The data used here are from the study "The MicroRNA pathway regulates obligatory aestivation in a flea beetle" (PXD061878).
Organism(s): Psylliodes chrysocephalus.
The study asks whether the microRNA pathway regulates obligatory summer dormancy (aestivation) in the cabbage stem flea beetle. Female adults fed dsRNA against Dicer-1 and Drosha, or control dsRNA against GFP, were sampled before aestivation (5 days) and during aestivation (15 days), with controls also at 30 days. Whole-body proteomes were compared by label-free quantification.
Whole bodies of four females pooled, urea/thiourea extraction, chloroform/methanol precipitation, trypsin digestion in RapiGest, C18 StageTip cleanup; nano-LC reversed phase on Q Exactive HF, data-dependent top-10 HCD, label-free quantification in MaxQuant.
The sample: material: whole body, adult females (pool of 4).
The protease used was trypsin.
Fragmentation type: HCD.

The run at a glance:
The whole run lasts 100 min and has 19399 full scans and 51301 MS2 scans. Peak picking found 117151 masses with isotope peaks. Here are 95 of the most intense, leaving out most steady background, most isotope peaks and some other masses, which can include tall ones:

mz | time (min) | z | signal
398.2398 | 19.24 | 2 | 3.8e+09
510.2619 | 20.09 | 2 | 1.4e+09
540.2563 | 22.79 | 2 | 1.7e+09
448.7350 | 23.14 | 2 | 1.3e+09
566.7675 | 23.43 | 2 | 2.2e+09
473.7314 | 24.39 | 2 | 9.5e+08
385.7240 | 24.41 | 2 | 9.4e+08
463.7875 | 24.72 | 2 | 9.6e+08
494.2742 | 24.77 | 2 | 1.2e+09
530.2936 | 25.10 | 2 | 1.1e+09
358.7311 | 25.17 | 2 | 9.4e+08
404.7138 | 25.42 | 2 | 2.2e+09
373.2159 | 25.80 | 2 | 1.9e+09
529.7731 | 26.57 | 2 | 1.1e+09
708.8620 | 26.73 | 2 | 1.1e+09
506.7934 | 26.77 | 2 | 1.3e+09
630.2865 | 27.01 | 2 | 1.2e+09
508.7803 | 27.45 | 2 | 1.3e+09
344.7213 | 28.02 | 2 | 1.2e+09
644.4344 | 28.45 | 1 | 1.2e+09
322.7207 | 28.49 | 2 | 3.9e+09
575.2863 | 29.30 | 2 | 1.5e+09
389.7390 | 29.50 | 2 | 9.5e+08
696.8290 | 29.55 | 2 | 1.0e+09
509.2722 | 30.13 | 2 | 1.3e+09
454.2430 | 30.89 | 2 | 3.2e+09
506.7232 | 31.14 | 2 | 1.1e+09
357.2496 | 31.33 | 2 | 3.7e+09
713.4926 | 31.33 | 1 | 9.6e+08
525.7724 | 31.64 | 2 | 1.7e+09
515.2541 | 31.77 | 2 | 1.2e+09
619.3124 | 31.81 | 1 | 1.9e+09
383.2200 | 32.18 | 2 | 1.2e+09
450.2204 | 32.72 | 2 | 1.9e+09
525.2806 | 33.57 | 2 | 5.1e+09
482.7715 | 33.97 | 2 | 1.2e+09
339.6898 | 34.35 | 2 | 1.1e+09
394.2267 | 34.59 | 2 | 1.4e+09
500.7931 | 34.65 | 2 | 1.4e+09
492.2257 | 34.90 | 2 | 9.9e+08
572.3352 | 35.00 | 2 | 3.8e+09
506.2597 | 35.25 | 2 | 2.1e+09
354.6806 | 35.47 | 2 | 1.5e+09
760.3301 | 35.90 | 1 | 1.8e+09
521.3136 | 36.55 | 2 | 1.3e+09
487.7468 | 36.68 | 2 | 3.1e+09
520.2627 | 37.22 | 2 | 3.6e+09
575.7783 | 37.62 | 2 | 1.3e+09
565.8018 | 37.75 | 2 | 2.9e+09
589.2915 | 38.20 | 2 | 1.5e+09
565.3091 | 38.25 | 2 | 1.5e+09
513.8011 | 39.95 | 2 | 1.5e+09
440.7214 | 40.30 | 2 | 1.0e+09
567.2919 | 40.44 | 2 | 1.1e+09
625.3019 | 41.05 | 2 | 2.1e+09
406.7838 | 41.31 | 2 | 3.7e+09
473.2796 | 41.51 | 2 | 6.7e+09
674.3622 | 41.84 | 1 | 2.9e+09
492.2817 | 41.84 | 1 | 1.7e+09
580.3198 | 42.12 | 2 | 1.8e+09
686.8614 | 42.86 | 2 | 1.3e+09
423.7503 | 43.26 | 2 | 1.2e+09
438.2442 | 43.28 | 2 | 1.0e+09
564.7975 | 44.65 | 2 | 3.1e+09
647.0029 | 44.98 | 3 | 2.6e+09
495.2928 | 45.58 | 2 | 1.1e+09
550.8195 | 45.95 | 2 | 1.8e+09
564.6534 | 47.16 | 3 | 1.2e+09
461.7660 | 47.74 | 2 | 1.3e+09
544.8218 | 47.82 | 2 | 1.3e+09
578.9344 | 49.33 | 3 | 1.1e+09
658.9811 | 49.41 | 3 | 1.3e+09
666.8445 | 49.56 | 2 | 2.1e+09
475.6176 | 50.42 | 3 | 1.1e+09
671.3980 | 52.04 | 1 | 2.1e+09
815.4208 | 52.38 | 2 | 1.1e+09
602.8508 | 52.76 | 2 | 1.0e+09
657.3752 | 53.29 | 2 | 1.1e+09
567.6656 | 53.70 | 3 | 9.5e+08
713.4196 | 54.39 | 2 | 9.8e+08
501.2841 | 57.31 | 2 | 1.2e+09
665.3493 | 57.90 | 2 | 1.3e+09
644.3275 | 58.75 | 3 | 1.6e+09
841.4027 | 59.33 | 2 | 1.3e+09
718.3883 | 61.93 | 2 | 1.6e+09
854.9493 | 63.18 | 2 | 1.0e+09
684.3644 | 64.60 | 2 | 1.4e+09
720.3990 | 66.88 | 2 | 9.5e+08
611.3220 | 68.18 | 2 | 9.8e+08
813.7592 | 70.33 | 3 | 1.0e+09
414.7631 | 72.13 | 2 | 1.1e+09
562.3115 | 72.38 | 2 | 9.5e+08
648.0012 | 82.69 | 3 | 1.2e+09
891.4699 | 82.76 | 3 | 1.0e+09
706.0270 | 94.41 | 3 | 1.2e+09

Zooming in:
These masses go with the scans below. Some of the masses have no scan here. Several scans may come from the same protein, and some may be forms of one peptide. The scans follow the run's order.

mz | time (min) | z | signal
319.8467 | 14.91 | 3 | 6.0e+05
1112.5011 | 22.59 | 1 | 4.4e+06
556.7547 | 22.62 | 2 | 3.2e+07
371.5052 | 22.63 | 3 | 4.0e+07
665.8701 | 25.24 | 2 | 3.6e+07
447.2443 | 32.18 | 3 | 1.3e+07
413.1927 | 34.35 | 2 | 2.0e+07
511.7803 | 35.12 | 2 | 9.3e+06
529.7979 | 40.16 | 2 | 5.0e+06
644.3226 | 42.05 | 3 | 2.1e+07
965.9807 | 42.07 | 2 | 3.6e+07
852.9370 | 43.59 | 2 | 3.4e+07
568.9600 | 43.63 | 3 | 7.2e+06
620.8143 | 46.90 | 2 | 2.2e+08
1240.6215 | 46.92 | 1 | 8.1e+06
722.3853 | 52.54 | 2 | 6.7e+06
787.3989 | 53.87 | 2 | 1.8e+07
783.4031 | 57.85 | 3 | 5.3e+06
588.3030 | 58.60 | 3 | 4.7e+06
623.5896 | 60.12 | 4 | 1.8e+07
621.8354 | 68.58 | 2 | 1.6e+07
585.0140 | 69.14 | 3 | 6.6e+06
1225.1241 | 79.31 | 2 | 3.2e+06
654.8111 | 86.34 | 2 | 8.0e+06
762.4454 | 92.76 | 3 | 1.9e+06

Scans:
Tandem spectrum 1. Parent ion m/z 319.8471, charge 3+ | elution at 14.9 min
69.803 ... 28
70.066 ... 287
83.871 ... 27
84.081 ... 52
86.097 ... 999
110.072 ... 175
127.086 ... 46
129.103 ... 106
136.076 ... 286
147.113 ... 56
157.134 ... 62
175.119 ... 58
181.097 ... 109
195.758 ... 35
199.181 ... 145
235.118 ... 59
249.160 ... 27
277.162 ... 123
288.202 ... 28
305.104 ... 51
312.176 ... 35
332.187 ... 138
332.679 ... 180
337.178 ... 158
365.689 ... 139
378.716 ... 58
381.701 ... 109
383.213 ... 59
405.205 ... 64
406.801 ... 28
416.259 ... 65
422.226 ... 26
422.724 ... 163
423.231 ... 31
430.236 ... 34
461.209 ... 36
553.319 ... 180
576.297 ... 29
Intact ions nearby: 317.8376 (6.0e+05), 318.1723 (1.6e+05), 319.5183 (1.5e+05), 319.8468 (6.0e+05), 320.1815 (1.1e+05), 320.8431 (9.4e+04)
Ions assigned:
mz,ion
175.119,y1 +R
288.202,y2 +L
416.259,y3 +Q
553.319,y4 +H
277.162,y4^2
405.205,b4
86.097,imm(L/I)
110.072,imm(H)
Candidate sequences:
1. FASVHQLR (uncertain, 60%)
2. other (uncertain, 40%)

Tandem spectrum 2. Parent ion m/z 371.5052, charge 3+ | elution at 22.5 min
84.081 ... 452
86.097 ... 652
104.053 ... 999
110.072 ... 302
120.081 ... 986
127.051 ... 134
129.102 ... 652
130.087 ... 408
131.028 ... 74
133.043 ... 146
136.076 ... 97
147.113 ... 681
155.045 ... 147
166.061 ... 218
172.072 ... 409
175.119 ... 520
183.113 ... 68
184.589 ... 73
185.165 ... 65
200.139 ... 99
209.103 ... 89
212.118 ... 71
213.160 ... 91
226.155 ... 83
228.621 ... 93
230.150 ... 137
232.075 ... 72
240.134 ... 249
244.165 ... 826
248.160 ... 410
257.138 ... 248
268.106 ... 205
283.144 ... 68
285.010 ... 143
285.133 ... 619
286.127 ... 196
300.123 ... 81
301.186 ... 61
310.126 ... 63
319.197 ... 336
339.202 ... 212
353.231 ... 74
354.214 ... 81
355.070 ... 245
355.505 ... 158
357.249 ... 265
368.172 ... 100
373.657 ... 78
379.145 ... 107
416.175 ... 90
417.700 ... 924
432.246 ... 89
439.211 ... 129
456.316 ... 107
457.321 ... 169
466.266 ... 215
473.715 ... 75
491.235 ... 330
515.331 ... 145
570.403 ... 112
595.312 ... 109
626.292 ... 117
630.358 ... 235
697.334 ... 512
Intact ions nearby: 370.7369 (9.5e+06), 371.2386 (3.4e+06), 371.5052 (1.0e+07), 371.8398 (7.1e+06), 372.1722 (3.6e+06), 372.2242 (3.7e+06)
Ions assigned:
mz,ion
147.113,y1 +K
248.160,y2 +T
319.197,y3 +A
466.266,y4 +F
626.292,y5 +C[Carbamidomethyl]
697.334,y6 +A
417.700,y7^2 +H
491.235,y8^2 +F
416.175,b3 +MFH
129.102,y1-H2O
130.087,y1-NH3
230.150,y2-H2O
301.186,y3-H2O
209.103,internal HA
232.075,internal AC[Carbamidomethyl]
257.138,internal FH-CO
285.133,internal FH
379.145,internal AC[Carbamidomethyl]F
84.081,imm(K-NH3)
104.053,imm(M)
110.072,imm(H)
120.081,imm(F)
133.043,imm(C(cam))
Candidate sequences:
1. MFHAC[Carbamidomethyl]FATK (secure, 99%)

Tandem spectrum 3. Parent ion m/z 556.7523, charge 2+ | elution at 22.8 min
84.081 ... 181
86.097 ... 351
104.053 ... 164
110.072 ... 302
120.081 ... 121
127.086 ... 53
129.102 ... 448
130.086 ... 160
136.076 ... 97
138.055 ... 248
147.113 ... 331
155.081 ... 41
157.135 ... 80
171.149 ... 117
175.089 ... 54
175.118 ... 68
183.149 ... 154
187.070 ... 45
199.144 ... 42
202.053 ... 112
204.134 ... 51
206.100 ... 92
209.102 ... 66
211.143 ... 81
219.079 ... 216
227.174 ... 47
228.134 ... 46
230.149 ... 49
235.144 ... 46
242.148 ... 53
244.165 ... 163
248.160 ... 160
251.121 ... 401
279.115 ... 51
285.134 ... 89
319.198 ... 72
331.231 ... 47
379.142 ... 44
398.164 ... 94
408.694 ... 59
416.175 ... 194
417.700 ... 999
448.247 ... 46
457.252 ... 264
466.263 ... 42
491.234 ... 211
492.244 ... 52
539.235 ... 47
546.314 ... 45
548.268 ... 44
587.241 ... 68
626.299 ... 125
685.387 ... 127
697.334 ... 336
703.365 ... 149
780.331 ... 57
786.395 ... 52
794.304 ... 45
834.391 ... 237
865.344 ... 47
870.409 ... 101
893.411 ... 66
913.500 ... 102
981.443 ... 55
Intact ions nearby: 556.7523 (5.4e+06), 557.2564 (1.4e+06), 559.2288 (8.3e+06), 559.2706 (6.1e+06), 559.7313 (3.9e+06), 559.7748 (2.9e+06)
Same neutral mass as scan 2, at another charge and at about the same time. Shared peaks include that scan's y1, y2, y3, y4, y5, y6, y7^2 and y8^2.
Ions assigned:
mz,ion
147.113,y1 +K
248.160,y2 +T
319.198,y3 +A
466.263,y4 +F
626.299,y5 +C[Carbamidomethyl]
697.334,y6 +A
834.391,y7 +H
417.700,y7^2
491.234,y8^2 +F
279.115,b2 +MF
416.175,b3 +H
794.304,b6 +AC[Carbamidomethyl]F
865.344,b7 +A
129.102,y1-H2O
130.086,y1-NH3
230.149,y2-H2O
408.694,y7-H2O^2
398.164,b3-H2O
251.121,a2
209.102,internal HA
285.134,internal FH
379.142,internal AC[Carbamidomethyl]F
84.081,imm(K-NH3)
104.053,imm(M)
110.072,imm(H)
120.081,imm(F)
Candidate sequences:
1. MFHAC[Carbamidomethyl]FATK (secure, 99%)

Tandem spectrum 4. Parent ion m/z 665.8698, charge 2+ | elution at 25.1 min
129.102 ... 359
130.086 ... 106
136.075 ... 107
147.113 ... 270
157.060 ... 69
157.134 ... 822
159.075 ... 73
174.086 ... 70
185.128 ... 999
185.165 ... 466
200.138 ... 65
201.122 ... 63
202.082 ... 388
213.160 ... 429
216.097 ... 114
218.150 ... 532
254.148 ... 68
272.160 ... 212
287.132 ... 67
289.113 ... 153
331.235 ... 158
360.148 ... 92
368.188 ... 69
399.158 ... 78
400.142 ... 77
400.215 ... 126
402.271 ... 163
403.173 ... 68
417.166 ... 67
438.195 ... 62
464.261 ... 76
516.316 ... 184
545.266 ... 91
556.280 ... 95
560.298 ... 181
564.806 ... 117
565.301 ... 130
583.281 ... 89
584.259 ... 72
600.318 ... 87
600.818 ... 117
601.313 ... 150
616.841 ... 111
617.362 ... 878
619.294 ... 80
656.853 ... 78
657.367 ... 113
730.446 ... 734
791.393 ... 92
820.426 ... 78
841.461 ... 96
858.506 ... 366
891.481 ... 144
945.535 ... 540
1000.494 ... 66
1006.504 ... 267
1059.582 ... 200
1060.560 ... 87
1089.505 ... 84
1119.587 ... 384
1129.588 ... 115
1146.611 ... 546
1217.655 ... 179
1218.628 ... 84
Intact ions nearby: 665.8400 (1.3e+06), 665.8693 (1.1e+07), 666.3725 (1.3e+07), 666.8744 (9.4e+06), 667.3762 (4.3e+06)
Ions assigned:
mz,ion
147.113,y1 +K
218.150,y2 +A
331.235,y3 +I
402.271,y4 +A
516.316,y5 +N
617.362,y6 +T
730.446,y7 +I
858.506,y8 +Q
945.535,y9 +S
1059.582,y10 +N
1146.611,y11 +S
1217.655,y12 +A
185.128,b2 +IA
272.160,b3 +S
129.102,y1-H2O
130.086,y1-NH3
200.138,y2-H2O
201.122,y2-NH3
1129.588,y11-NH3
564.806,y11-H2O^2
565.301,y11-NH3^2
600.318,y12-H2O^2
600.818,y12-NH3^2
254.148,b3-H2O
583.281,b6-H2O
157.134,a2
159.075,internal AS
174.086,internal SN-CO
202.082,internal SN
216.097,internal SQ
289.113,internal SNS
Candidate sequences:
1. IASNSQITNAIAK (secure, 99%)

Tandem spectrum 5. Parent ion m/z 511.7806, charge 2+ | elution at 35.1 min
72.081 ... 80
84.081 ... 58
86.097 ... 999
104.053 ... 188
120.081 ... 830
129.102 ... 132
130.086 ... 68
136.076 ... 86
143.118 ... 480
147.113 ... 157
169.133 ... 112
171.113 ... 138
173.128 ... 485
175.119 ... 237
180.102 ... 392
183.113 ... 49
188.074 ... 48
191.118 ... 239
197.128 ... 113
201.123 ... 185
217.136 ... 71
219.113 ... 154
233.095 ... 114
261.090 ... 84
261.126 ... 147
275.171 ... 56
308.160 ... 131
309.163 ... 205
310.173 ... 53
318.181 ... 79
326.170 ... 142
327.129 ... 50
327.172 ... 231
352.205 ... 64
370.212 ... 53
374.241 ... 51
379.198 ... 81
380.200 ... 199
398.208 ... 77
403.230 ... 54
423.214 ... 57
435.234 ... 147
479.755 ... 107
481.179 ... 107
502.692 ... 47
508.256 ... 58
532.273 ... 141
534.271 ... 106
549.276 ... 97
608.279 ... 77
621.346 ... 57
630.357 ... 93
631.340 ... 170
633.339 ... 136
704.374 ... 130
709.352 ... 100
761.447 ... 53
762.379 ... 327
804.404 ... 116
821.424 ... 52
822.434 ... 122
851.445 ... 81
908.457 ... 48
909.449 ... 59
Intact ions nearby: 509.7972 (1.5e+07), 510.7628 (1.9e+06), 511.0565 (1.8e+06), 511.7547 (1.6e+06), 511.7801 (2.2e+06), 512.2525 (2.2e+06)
Ions assigned:
mz,ion
147.113,y1 +K
275.171,y2 +Q
374.241,y3 +V
534.271,y4 +C[Carbamidomethyl]
633.339,y5 +V
704.374,y6 +A
851.445,y7 +F
171.113,b2 +GI
318.181,b3 +F
129.102,y1-H2O
130.086,y1-NH3
143.118,a2
72.081,imm(V)
84.081,imm(K-NH3)
86.097,imm(L/I)
120.081,imm(F)
Candidate sequences:
1. GIFAVC[Carbamidomethyl]VQK isolated at M+1 (secure, 98%)

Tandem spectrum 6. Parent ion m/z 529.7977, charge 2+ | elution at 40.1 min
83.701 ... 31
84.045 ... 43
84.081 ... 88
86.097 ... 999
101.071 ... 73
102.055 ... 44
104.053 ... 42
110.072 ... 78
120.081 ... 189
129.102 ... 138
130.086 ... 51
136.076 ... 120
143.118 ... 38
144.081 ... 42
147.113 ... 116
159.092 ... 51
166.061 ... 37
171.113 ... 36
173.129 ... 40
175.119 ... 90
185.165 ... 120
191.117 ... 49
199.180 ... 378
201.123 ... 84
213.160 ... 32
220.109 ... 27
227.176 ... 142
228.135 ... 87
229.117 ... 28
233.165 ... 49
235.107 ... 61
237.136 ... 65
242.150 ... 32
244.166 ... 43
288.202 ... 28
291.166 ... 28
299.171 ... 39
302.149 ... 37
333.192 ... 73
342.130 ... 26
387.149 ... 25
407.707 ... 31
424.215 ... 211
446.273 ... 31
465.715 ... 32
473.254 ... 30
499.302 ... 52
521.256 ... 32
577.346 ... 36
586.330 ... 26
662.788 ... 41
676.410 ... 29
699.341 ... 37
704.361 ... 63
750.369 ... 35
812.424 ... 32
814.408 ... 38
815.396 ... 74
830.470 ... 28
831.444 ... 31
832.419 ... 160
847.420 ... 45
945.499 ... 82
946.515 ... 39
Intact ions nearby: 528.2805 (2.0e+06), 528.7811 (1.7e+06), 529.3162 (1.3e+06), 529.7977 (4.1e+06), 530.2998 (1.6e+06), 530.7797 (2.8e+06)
Ions assigned:
mz,ion
147.113,y1 +K
333.192,y2 +W
446.273,y3 +L
704.361,y5 +EE
832.419,y6 +Q
945.499,y7 +L
473.254,y7^2
227.176,b2 +IL
129.102,y1-H2O
130.086,y1-NH3
814.408,y6-H2O
815.396,y6-NH3
407.707,y6-H2O^2
199.180,a2
242.150,internal LQ
387.149,internal QEE
84.045,imm(E-H2O)
84.081,imm(K-NH3)
86.097,imm(L/I)
101.071,imm(Q)
102.055,imm(E)
159.092,imm(W)
Candidate sequences:
1. ILQEELWK (secure, 99%)

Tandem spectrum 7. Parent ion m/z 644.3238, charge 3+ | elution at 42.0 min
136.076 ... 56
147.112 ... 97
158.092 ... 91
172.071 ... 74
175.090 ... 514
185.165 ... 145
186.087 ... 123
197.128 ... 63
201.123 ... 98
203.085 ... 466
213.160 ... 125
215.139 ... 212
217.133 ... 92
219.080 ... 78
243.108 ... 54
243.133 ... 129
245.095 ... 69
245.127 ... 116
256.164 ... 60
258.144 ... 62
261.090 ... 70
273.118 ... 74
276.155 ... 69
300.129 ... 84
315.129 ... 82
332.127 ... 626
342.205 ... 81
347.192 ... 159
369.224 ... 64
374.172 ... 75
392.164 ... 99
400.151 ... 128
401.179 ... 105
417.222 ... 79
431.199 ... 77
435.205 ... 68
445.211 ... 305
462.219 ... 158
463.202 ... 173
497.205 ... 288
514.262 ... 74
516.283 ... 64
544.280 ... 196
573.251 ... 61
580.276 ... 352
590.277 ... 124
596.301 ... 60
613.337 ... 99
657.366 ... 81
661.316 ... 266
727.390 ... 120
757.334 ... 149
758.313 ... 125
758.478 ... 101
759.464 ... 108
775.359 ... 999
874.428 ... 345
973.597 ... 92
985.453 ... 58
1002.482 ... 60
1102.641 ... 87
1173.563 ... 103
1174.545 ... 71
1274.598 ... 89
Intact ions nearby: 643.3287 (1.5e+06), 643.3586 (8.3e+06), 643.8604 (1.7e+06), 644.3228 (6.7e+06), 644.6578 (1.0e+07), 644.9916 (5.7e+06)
Ions assigned:
mz,ion
147.112,y1 +K
276.155,y2 +E
347.192,y3 +A
462.219,y4 +D
590.277,y5 +Q
661.316,y6 +A
775.359,y7 +N
874.428,y8 +V
1002.482,y9 +Q
1274.598,y12 +TGN
203.085,b2 +AM
332.127,b3 +E
445.211,b4 +I
544.280,b5 +V
657.366,b6 +L
258.144,y2-H2O
573.251,y5-NH3
985.453,y9-NH3
175.090,a2
516.283,a5
158.092,internal NA-CO
172.071,internal GN
185.165,internal IV-CO
186.087,internal NA
197.128,internal LT-H2O
213.160,internal IV
215.139,internal LT
243.108,internal NQ
243.133,internal EI
261.090,internal ME
273.118,internal TGN
300.129,internal GNQ
315.129,internal AQD
342.205,internal EIV
374.172,internal MEI
401.179,internal TGNQ
Candidate sequences:
1. AMEIVLTGNQVNAQDAEK (secure, 99%)

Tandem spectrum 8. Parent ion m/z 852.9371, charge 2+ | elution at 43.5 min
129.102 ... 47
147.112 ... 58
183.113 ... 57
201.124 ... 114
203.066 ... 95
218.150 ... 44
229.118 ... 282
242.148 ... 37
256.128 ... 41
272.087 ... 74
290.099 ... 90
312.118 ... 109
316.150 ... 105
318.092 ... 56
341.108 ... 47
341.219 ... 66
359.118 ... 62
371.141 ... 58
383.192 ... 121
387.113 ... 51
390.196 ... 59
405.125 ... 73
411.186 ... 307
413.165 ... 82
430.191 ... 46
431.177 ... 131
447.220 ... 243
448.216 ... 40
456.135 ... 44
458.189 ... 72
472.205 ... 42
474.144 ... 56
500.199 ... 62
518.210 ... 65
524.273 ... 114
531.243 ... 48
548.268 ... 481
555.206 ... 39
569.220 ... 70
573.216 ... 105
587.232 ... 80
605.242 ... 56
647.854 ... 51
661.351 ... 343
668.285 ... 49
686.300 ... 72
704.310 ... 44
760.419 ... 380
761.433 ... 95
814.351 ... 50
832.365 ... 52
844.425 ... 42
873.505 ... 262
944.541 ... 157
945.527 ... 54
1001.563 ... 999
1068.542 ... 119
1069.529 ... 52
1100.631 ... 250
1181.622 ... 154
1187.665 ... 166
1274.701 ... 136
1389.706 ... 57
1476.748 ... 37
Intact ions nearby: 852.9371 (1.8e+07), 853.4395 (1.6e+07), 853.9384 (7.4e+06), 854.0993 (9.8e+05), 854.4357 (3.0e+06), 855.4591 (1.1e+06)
Ions assigned:
mz,ion
147.112,y1 +K
390.196,y3 +NE
447.220,y4 +G
548.268,y5 +T
661.351,y6 +I
760.419,y7 +V
873.505,y8 +I
944.541,y9 +A
1001.563,y10 +G
1100.631,y11 +V
1187.665,y12 +S
1274.701,y13 +S
1476.748,y15 +SD
229.118,b2 +LD
316.150,b3 +S
431.177,b4 +D
518.210,b5 +S
605.242,b6 +S
704.310,b7 +V
832.365,b9 +GA
129.102,y1-H2O
430.191,y4-NH3
531.243,y5-NH3
413.165,b4-H2O
500.199,b5-H2O
587.232,b6-H2O
686.300,b7-H2O
814.351,b9-H2O
201.124,a2
844.425,precursor-NH3^2
203.066,internal DS
242.148,internal GAI
272.087,internal SDS-H2O
290.099,internal SDS
318.092,internal DSD
341.219,internal VGAI
405.125,internal DSDS
Candidate sequences:
1. LDSDSSVGAIVITGNEK (secure, 99%)

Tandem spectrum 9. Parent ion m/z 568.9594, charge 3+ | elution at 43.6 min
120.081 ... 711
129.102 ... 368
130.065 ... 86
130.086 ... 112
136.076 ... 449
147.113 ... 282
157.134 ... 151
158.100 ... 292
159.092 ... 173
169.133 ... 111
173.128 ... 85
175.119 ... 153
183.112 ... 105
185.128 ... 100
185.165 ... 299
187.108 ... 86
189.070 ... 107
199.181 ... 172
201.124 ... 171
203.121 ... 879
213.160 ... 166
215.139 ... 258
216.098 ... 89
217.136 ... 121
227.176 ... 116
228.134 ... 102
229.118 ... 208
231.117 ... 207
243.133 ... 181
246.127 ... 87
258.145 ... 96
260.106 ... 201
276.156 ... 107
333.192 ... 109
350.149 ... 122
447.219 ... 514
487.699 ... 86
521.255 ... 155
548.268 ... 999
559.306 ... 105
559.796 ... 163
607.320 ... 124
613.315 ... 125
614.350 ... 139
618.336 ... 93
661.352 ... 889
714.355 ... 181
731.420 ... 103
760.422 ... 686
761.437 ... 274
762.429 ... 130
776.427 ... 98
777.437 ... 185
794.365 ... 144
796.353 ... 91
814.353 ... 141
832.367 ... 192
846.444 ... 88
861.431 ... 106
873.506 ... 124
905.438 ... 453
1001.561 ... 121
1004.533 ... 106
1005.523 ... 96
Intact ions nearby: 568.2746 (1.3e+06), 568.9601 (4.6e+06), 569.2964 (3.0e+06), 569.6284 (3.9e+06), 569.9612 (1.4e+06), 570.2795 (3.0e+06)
Same neutral mass as scan 8, at another charge and at about the same time. Recurring here: scan 8's b9, y1, y4, y5, y6, y7, y8 and y10.
Ions assigned:
mz,ion
147.113,y1 +K
276.156,y2 +E
447.219,y4 +GN
548.268,y5 +T
661.352,y6 +I
760.422,y7 +V
873.506,y8 +I
1001.561,y10 +GA
229.118,b2 +LD
832.367,b9
129.102,y1-H2O
130.086,y1-NH3
258.145,y2-H2O
814.353,b9-H2O
201.124,a2
228.134,internal VGA
Candidate sequences:
1. LDSDSSVGAIVITGNEK (secure, 99%)

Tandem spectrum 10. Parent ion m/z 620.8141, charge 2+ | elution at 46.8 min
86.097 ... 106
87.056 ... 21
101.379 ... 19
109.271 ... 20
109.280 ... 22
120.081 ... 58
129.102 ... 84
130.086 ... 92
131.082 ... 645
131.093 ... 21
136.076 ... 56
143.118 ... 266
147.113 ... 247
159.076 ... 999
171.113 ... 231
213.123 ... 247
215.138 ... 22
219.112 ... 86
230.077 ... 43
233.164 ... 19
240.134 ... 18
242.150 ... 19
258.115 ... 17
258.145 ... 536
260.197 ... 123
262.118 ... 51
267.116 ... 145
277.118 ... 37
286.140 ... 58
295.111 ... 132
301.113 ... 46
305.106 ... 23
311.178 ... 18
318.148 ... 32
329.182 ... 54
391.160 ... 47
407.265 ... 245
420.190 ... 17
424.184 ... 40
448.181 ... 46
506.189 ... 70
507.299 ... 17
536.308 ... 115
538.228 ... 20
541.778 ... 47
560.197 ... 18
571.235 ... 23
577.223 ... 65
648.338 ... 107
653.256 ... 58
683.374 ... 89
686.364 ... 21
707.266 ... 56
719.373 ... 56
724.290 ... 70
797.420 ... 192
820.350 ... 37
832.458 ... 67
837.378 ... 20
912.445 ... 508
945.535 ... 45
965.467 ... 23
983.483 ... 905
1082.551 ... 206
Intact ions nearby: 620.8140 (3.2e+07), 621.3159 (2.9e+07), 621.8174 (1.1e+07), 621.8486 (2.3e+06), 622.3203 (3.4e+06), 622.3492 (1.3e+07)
Ions assigned:
mz,ion
147.113,y1 +K
260.197,y2 +I
407.265,y3 +F
536.308,y4 +E
683.374,y5 +F
797.420,y6 +N
912.445,y7 +D
983.483,y8 +A
1082.551,y9 +V
541.778,y9^2
159.076,b2 +SA
258.145,b3 +V
329.182,b4 +A
129.102,y1-H2O
130.086,y1-NH3
965.467,y8-H2O
240.134,b3-H2O
131.082,a2
143.118,internal AV-CO
171.113,internal AV
230.077,internal DN
242.150,internal AVA
262.118,internal NF
277.118,internal FE
286.140,internal VAD
301.113,internal ADN
391.160,internal NFE
424.184,internal FEF
448.181,internal ADNF
506.189,internal DNFE
538.228,internal NFEF
86.097,imm(L/I)
87.056,imm(N)
120.081,imm(F)
Candidate sequences:
1. SAVADNFEFIK (secure, 99%)

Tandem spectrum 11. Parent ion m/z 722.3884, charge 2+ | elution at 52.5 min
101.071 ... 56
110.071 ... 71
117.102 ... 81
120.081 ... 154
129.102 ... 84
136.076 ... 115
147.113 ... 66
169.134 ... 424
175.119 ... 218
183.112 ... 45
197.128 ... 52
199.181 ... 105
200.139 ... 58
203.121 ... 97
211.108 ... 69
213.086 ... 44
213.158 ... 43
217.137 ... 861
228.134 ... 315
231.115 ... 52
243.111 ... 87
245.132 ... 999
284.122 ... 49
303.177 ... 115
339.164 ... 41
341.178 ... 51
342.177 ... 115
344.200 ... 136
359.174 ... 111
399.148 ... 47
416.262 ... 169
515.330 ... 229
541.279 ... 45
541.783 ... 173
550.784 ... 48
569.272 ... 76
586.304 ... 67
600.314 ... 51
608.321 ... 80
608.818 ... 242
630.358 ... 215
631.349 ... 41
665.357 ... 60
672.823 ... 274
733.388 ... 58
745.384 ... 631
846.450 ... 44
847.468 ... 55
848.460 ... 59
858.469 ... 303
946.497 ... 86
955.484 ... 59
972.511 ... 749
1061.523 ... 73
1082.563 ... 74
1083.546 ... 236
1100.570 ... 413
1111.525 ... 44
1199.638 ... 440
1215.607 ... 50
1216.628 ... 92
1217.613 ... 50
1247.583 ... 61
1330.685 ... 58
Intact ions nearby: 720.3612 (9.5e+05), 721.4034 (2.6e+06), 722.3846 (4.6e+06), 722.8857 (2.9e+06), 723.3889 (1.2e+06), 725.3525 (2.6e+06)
Ions assigned:
mz,ion
175.119,y1 +R
303.177,y2 +Q
416.262,y3 +L
515.330,y4 +V
630.358,y5 +D
745.384,y6 +D
858.469,y7 +I
972.511,y8 +N
1100.570,y9 +Q
550.784,y9^2
1199.638,y10 +V
1330.685,y11 +M
245.132,b2 +IM
344.200,b3 +V
586.304,b5 +QN
955.484,y8-NH3
1082.563,y9-H2O
1083.546,y9-NH3
541.783,y9-H2O^2
569.272,b5-NH3
217.137,a2
200.139,internal VQ-CO
203.121,internal MV-CO
213.158,internal VL
228.134,internal VQ
231.115,internal MV
243.111,internal QN
342.177,internal VQN
359.174,internal MVQ
101.071,imm(Q)
Candidate sequences:
1. IMVQNIDDVLQR (secure, 99%)

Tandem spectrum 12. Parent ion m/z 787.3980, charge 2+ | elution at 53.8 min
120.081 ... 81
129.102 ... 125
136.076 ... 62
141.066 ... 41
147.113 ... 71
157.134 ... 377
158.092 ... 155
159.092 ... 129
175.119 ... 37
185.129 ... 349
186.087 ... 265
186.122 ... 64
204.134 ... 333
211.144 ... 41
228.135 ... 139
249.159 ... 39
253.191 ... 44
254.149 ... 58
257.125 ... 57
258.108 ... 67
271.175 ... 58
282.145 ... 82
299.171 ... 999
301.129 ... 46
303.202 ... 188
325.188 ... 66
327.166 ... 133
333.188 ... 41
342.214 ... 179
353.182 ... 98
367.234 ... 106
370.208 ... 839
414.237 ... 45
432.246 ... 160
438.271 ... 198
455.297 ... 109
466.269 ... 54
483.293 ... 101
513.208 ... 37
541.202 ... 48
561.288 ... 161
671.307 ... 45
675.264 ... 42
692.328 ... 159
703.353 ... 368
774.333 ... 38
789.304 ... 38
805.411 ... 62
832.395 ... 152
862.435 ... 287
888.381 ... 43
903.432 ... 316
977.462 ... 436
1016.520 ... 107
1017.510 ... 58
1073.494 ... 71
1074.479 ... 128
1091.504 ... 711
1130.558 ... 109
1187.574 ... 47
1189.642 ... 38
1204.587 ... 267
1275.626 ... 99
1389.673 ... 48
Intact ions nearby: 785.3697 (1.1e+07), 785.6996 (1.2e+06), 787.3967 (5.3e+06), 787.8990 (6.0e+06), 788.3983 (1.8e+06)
Ions assigned:
mz,ion
147.113,y1 +K
204.134,y2 +G
303.202,y3 +V
432.246,y4 +E
561.288,y5 +E
692.328,y6 +M
805.411,y7 +L
862.435,y8 +G
977.462,y9 +N[Deamidated]
1091.504,y10 +N
1204.587,y11 +L
1275.626,y12 +A
1389.673,y13 +N
185.129,b2 +AL
299.171,b3 +N
370.208,b4 +A
483.293,b5 +L
129.102,y1-H2O
186.122,y2-H2O
414.237,y4-H2O
1073.494,y10-H2O
1074.479,y10-NH3
282.145,b3-NH3
353.182,b4-NH3
466.269,b5-NH3
157.134,a2
271.175,a3
342.214,a4
455.297,a5
158.092,internal NA-CO
186.087,internal NA
228.135,internal LN
Candidate sequences:
1. ALNALNN[Deamidated]GLMEEVGK (secure, 99%)

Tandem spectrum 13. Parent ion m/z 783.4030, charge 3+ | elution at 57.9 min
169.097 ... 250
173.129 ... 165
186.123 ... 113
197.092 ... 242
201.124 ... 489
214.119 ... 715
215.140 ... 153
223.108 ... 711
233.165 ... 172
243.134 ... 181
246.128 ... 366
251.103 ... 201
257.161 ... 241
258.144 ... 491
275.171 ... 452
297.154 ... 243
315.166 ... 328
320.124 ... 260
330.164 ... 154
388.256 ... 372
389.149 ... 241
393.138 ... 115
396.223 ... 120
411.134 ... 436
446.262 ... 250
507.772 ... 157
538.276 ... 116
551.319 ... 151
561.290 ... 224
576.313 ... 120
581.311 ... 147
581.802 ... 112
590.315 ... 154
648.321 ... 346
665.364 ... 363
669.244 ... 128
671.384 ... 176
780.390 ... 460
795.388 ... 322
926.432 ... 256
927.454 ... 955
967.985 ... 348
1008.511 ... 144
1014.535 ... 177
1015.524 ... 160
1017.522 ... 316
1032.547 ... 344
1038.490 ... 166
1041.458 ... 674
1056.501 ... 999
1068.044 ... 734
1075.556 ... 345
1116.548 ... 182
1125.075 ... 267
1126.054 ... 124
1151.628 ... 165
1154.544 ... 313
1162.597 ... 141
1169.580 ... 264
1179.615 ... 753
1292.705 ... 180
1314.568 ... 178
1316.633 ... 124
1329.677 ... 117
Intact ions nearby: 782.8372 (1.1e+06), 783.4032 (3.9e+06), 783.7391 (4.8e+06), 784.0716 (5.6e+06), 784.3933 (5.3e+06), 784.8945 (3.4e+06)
Ions assigned:
mz,ion
275.171,y2 +QK
388.256,y3 +I
551.319,y4 +Y
665.364,y5 +N
780.390,y6 +D
927.454,y7 +F
1056.501,y8 +E
1169.580,y9 +I
967.985,y15^2
1017.522,y16^2 +V
1068.044,y17^2 +T
1125.075,y18^2 +N
214.119,b2 +VN
315.166,b3 +T
671.384,b6 +VTR
1032.547,b9 +PYT
1179.615,b10 +F
590.315,b10^2
1292.705,b11 +I
257.161,y2-H2O
258.144,y2-NH3
1038.490,y8-H2O
1008.511,y16-H2O^2
1116.548,y18-NH3^2
197.092,b2-NH3
297.154,b3-H2O
396.223,b4-H2O
1014.535,b9-H2O
1015.524,b9-NH3
507.772,b9-H2O^2
1162.597,b10-NH3
581.311,b10-H2O^2
581.802,b10-NH3^2
186.123,a2
1151.628,a10
173.129,internal TV-CO
201.124,internal TV
215.140,internal IE-CO
243.134,internal IE
393.138,internal DNY
Candidate sequences:
1. VNTVTRPYTFIEFDNYIQK (secure, 99%)

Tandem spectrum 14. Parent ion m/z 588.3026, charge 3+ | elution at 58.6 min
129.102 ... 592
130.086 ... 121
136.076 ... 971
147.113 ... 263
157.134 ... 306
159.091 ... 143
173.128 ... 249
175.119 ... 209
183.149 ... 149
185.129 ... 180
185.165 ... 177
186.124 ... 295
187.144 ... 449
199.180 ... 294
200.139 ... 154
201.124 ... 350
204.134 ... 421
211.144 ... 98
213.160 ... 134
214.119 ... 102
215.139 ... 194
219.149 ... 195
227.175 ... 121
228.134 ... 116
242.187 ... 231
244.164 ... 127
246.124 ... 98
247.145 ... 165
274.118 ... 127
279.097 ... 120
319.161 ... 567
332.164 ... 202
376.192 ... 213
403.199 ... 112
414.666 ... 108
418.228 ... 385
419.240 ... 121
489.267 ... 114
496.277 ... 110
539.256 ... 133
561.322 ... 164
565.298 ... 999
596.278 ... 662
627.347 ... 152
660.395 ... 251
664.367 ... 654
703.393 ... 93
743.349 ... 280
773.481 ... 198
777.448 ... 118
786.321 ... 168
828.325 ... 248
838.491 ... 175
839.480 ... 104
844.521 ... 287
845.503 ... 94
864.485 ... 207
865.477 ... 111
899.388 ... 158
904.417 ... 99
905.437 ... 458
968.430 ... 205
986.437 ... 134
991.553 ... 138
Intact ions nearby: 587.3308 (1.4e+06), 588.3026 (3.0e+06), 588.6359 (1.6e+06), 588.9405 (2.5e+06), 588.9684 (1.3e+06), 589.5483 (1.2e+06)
Ions assigned:
mz,ion
147.113,y1 +K
204.134,y2 +G
319.161,y3 +D
418.228,y4 +V
565.298,y5 +F
664.367,y6 +V
777.448,y7 +L
864.485,y8 +S
279.097,b2 +YD
786.321,b6
986.437,b8 +LS
129.102,y1-H2O
130.086,y1-NH3
186.124,y2-H2O
968.430,b8-H2O
136.076,imm(Y)
Candidate sequences:
1. YDDKYTLSLVFVDGK (secure, 99%)

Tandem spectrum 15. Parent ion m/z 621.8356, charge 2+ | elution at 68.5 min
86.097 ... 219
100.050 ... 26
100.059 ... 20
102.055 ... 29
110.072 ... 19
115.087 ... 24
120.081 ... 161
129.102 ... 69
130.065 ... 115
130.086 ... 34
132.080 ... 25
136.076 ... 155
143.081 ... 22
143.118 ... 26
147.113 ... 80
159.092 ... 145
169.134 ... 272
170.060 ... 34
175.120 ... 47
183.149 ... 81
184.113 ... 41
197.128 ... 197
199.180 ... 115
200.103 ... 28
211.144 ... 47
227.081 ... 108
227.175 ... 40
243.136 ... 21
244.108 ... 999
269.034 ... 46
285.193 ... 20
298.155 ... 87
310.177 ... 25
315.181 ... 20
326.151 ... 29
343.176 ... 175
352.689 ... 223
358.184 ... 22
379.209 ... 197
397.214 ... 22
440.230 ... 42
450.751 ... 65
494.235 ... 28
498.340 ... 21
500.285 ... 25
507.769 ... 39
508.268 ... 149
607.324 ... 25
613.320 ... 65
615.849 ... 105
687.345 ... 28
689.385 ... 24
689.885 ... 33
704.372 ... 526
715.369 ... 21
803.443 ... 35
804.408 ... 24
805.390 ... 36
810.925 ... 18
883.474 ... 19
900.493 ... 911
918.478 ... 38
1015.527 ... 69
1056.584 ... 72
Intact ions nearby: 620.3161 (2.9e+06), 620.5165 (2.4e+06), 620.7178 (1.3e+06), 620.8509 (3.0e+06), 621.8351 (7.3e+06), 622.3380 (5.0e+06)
Ions assigned:
mz,ion
175.120,y1 +R
379.209,y3 +GF
494.235,y4 +D
607.324,y5 +L
704.372,y6 +P
352.689,y6^2
803.443,y7 +V
900.493,y8 +P
450.751,y8^2
500.285,y9^2 +V
1056.584,y10 +G
244.108,b2 +WG
343.176,b3 +V
440.230,b4 +P
687.345,y6-NH3
883.474,y8-NH3
315.181,a3
613.320,precursor-NH3^2
169.134,internal VP-CO
183.149,internal PL-CO
197.128,internal VP
211.144,internal PL
86.097,imm(L/I)
120.081,imm(F)
159.092,imm(W)
Candidate sequences:
1. WGVPVPLDGFR (secure, 99%)

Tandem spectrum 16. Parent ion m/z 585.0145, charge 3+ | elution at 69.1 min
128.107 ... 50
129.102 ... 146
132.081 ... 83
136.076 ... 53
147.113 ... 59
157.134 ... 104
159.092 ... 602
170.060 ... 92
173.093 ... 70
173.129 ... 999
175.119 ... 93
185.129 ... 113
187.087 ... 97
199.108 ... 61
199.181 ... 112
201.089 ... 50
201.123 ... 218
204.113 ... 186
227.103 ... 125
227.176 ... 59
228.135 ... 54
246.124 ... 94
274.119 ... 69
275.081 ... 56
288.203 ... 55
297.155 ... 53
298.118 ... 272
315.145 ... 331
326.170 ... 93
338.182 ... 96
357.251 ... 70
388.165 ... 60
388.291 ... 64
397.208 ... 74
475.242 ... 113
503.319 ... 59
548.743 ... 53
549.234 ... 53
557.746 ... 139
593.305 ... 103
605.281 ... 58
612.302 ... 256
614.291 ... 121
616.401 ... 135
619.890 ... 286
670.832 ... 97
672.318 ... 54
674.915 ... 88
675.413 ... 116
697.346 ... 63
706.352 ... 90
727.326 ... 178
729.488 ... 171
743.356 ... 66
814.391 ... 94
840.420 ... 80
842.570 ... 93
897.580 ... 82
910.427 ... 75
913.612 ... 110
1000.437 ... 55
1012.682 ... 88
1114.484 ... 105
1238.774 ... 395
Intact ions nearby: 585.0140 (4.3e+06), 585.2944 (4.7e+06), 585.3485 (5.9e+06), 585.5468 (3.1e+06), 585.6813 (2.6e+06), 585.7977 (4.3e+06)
Ions assigned:
mz,ion
147.113,y1 +K
388.291,y3 +LK
503.319,y4 +D
616.401,y5 +L
729.488,y6 +L
842.570,y7 +I
913.612,y8 +A
1012.682,y9 +V
1238.774,y11 +PE
619.890,y11^2
201.123,b2 +TV
840.420,b7
129.102,y1-H2O
674.915,y12-H2O^2
675.413,y12-NH3^2
173.129,a2
157.134,internal AI-CO
185.129,internal AI
199.108,internal PE-CO
199.181,internal IL-CO
227.103,internal PE
227.176,internal IL
315.145,internal WQ
326.170,internal PEV
397.208,internal PEVA
159.092,imm(W)
Candidate sequences:
1. TVWQPEVAILLDLKK (secure, 99%)

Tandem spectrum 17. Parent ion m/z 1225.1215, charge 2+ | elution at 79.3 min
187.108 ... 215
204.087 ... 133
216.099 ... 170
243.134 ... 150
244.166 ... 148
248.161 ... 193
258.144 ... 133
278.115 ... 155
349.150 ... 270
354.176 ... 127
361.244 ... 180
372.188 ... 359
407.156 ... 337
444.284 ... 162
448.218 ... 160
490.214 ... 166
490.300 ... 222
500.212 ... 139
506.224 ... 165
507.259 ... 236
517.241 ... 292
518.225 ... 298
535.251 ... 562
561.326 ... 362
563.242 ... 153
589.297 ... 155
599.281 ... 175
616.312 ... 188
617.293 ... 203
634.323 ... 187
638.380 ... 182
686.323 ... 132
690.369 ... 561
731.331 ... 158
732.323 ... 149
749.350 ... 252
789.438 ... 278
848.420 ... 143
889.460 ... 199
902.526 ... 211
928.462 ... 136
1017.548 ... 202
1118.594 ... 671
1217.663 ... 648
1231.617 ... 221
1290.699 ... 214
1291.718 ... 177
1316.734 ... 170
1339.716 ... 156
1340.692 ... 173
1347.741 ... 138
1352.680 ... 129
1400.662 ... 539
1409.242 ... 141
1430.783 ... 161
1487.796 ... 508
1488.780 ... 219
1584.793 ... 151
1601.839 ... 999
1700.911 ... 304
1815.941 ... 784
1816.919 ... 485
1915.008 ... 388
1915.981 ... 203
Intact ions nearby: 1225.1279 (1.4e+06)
Ions assigned:
mz,ion
248.161,y2 +TK
361.244,y3 +I
561.326,y5 +AE
690.369,y6 +E
789.438,y7 +V
902.526,y8 +L
1017.548,y9 +D
1118.594,y10 +T
1217.663,y11 +V
1316.734,y12 +V
1430.783,y13 +N
1487.796,y14 +G
1601.839,y15 +N
1700.911,y16 +V
1815.941,y17 +D
1915.008,y18 +V
187.108,b2 +SV
258.144,b3 +A
372.188,b4 +N
535.251,b5 +Y
634.323,b6 +V
749.350,b7 +D
848.420,b8 +V
354.176,b4-H2O
517.241,b5-H2O
518.225,b5-NH3
616.312,b6-H2O
617.293,b6-NH3
731.331,b7-H2O
732.323,b7-NH3
507.259,a5
243.134,internal EI
278.115,internal NY
349.150,internal ANY
448.218,internal VANY
Candidate sequences:
1. SVANYVDVNGNVVTDLVEAEITK (secure, 99%)

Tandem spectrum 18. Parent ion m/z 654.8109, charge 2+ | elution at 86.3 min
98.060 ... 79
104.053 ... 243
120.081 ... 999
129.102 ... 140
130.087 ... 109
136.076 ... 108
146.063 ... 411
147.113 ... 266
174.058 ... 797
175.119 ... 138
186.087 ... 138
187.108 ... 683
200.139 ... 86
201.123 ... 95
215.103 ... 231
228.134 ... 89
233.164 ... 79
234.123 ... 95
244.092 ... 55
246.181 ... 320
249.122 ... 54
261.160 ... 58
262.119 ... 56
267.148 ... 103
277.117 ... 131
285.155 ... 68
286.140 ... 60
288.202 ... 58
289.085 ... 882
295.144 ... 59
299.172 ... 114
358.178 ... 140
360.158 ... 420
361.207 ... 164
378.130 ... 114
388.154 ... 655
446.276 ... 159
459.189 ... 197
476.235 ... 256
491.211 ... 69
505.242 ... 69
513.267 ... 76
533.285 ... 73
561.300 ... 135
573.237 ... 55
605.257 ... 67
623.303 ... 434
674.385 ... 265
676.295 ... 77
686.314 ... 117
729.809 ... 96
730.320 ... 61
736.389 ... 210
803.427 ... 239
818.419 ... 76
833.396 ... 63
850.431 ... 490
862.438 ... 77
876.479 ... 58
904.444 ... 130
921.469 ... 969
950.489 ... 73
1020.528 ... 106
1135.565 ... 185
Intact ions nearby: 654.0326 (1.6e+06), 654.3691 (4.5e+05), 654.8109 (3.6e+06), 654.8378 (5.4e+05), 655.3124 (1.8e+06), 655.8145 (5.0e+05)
Ions assigned:
mz,ion
147.113,y1 +K
246.181,y2 +V
361.207,y3 +D
476.235,y4 +D
623.303,y5 +F
736.389,y6 +L
850.431,y7 +N
921.469,y8 +A
1020.528,y9 +V
1135.565,y10 +D
174.058,b1 +[Acetyl]-M
289.085,b2 +D
388.154,b3 +V
459.189,b4 +A
573.237,b5 +N
686.314,b6 +L
129.102,y1-H2O
130.087,y1-NH3
904.444,y8-NH3
146.063,a1
360.158,a3
186.087,internal AN
187.108,internal DV-CO
200.139,internal NL-CO
215.103,internal DV
228.134,internal NL
233.164,internal LF-CO
261.160,internal LF
285.155,internal VAN
286.140,internal DVA
299.172,internal ANL
378.130,internal FDD
491.211,internal LFDD
104.053,imm(M)
120.081,imm(F)
Candidate sequences:
1. [Acetyl]-MDVANLFDDVK (secure, 99%)

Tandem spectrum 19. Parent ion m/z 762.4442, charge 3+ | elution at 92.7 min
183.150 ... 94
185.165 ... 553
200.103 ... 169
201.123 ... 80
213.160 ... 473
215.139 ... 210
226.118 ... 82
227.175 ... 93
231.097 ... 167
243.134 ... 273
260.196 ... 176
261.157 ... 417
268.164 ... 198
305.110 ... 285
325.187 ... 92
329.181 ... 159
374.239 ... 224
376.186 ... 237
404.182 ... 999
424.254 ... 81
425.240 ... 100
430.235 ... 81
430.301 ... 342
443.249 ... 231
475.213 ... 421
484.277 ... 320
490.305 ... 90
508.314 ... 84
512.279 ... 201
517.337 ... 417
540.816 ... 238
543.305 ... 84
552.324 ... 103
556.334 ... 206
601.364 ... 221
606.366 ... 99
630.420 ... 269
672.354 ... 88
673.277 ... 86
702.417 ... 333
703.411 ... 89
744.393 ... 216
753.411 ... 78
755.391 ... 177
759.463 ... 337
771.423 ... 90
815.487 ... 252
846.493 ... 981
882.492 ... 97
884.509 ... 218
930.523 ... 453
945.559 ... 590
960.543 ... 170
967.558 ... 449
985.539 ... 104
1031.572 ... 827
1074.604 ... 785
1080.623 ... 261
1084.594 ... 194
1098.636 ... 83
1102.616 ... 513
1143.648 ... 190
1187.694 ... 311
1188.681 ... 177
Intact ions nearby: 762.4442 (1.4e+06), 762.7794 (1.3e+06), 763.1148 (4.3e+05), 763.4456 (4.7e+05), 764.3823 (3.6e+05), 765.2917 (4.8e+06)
Ions assigned:
mz,ion
260.196,y2 +LK
430.301,y4 +GL
517.337,y5 +S
630.420,y6 +L
759.463,y7 +E
846.493,y8 +S
945.559,y9 +V
1074.604,y10 +E
1187.694,y11 +I
213.160,b2 +LV
443.249,b4 +TE
556.334,b5 +I
771.423,b7 +SQ
884.509,b8 +L
1098.636,b10 +TL
425.240,b4-H2O
753.411,b7-H2O
1080.623,b10-H2O
185.165,a2
201.123,internal VT
215.139,internal LT
227.175,internal LI
231.097,internal TE
243.134,internal EI
329.181,internal ISQ
Candidate sequences:
1. LVTEISQLTLIEVSELSGLLK (secure, 99%)

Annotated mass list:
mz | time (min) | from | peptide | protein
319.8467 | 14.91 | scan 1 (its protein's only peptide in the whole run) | FASVHQLR (uncertain) | Vps41 beta-propeller domain-containing protein (A0A9P0CSZ6), if the peptide is right (rests on one peptide)
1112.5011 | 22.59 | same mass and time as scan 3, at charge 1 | MFHAC[Carbamidomethyl]FATK | Probable enoyl-CoA hydratase, mitochondrial (A0A9P0G7N4)
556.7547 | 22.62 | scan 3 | MFHAC[Carbamidomethyl]FATK | Probable enoyl-CoA hydratase, mitochondrial (A0A9P0G7N4)
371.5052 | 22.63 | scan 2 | MFHAC[Carbamidomethyl]FATK | Probable enoyl-CoA hydratase, mitochondrial (A0A9P0G7N4)
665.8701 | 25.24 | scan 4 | IASNSQITNAIAK | Probable enoyl-CoA hydratase, mitochondrial (A0A9P0G7N4)
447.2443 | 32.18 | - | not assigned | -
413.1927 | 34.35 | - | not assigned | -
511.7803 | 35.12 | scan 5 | GIFAVC[Carbamidomethyl]VQK isolated at M+1 | Signal peptidase complex subunit 2 (A0A9P0CIQ9)
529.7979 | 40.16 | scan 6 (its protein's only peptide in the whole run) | ILQEELWK | Golgi resident protein GCP60 (A0A9P0G4Q3) (rests on one peptide)
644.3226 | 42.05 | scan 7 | AMEIVLTGNQVNAQDAEK | Probable enoyl-CoA hydratase, mitochondrial (A0A9P0G7N4)
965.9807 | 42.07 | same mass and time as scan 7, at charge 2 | AMEIVLTGNQVNAQDAEK | Probable enoyl-CoA hydratase, mitochondrial (A0A9P0G7N4)
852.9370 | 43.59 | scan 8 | LDSDSSVGAIVITGNEK | Probable enoyl-CoA hydratase, mitochondrial (A0A9P0G7N4)
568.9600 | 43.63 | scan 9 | LDSDSSVGAIVITGNEK | Probable enoyl-CoA hydratase, mitochondrial (A0A9P0G7N4)
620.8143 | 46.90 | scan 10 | SAVADNFEFIK | Probable enoyl-CoA hydratase, mitochondrial (A0A9P0G7N4)
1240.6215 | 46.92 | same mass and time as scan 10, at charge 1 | SAVADNFEFIK | Probable enoyl-CoA hydratase, mitochondrial (A0A9P0G7N4)
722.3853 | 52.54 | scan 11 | IMVQNIDDVLQR | Vesicle-trafficking protein SEC22b-B (A0A9P0CW58)
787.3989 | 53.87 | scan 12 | ALNALNN[Deamidated]GLMEEVGK | Probable enoyl-CoA hydratase, mitochondrial (A0A9P0G7N4)
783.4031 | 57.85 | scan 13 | VNTVTRPYTFIEFDNYIQK | Vesicle-trafficking protein SEC22b-B (A0A9P0CW58)
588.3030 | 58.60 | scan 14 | YDDKYTLSLVFVDGK | Signal peptidase complex subunit 2 (A0A9P0CIQ9)
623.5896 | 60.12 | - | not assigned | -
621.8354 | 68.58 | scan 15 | WGVPVPLDGFR | Methionine--tRNA ligase, cytoplasmic (A0A9P0D586)
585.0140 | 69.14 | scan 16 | TVWQPEVAILLDLKK | Methionine--tRNA ligase, cytoplasmic (A0A9P0D586)
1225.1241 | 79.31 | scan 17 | SVANYVDVNGNVVTDLVEAEITK | Signal peptidase complex subunit 2 (A0A9P0CIQ9)
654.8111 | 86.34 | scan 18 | [Acetyl]-MDVANLFDDVK | Signal peptidase complex catalytic subunit SEC11 (A0A9P0G3U2)
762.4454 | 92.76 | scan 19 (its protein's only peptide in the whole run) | LVTEISQLTLIEVSELSGLLK | 39S ribosomal protein L12, mitochondrial (A0A9P0GI14) (rests on one peptide)

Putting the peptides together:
- Scans 2, 3, 4, 7, 8, 9, 10 and 12: 6 peptides of Probable enoyl-CoA hydratase, mitochondrial (PSYICH_LOCUS2354, A0A9P0G7N4). These scans cover residues 34-44, 64-78, 83-99, 195-212, 236-248 and 269-277 of its 297 residues.
- Scans 5, 14 and 17: 3 peptides of Signal peptidase complex subunit 2 (PSYICH_LOCUS289, A0A9P0CIQ9). These scans cover residues 103-111, 129-143 and 155-177 of its 189 residues.
- Scans 11 and 13: 2 peptides of Vesicle-trafficking protein SEC22b-B (PSYICH_LOCUS7579, A0A9P0CW58). These scans cover residues 103-121 and 148-159 of its 213 residues.
- Scans 15 and 16: 2 peptides of Methionine--tRNA ligase, cytoplasmic (PSYICH_LOCUS14712, A0A9P0D586). These scans cover residues 496-506 and 857-871 of its 957 residues.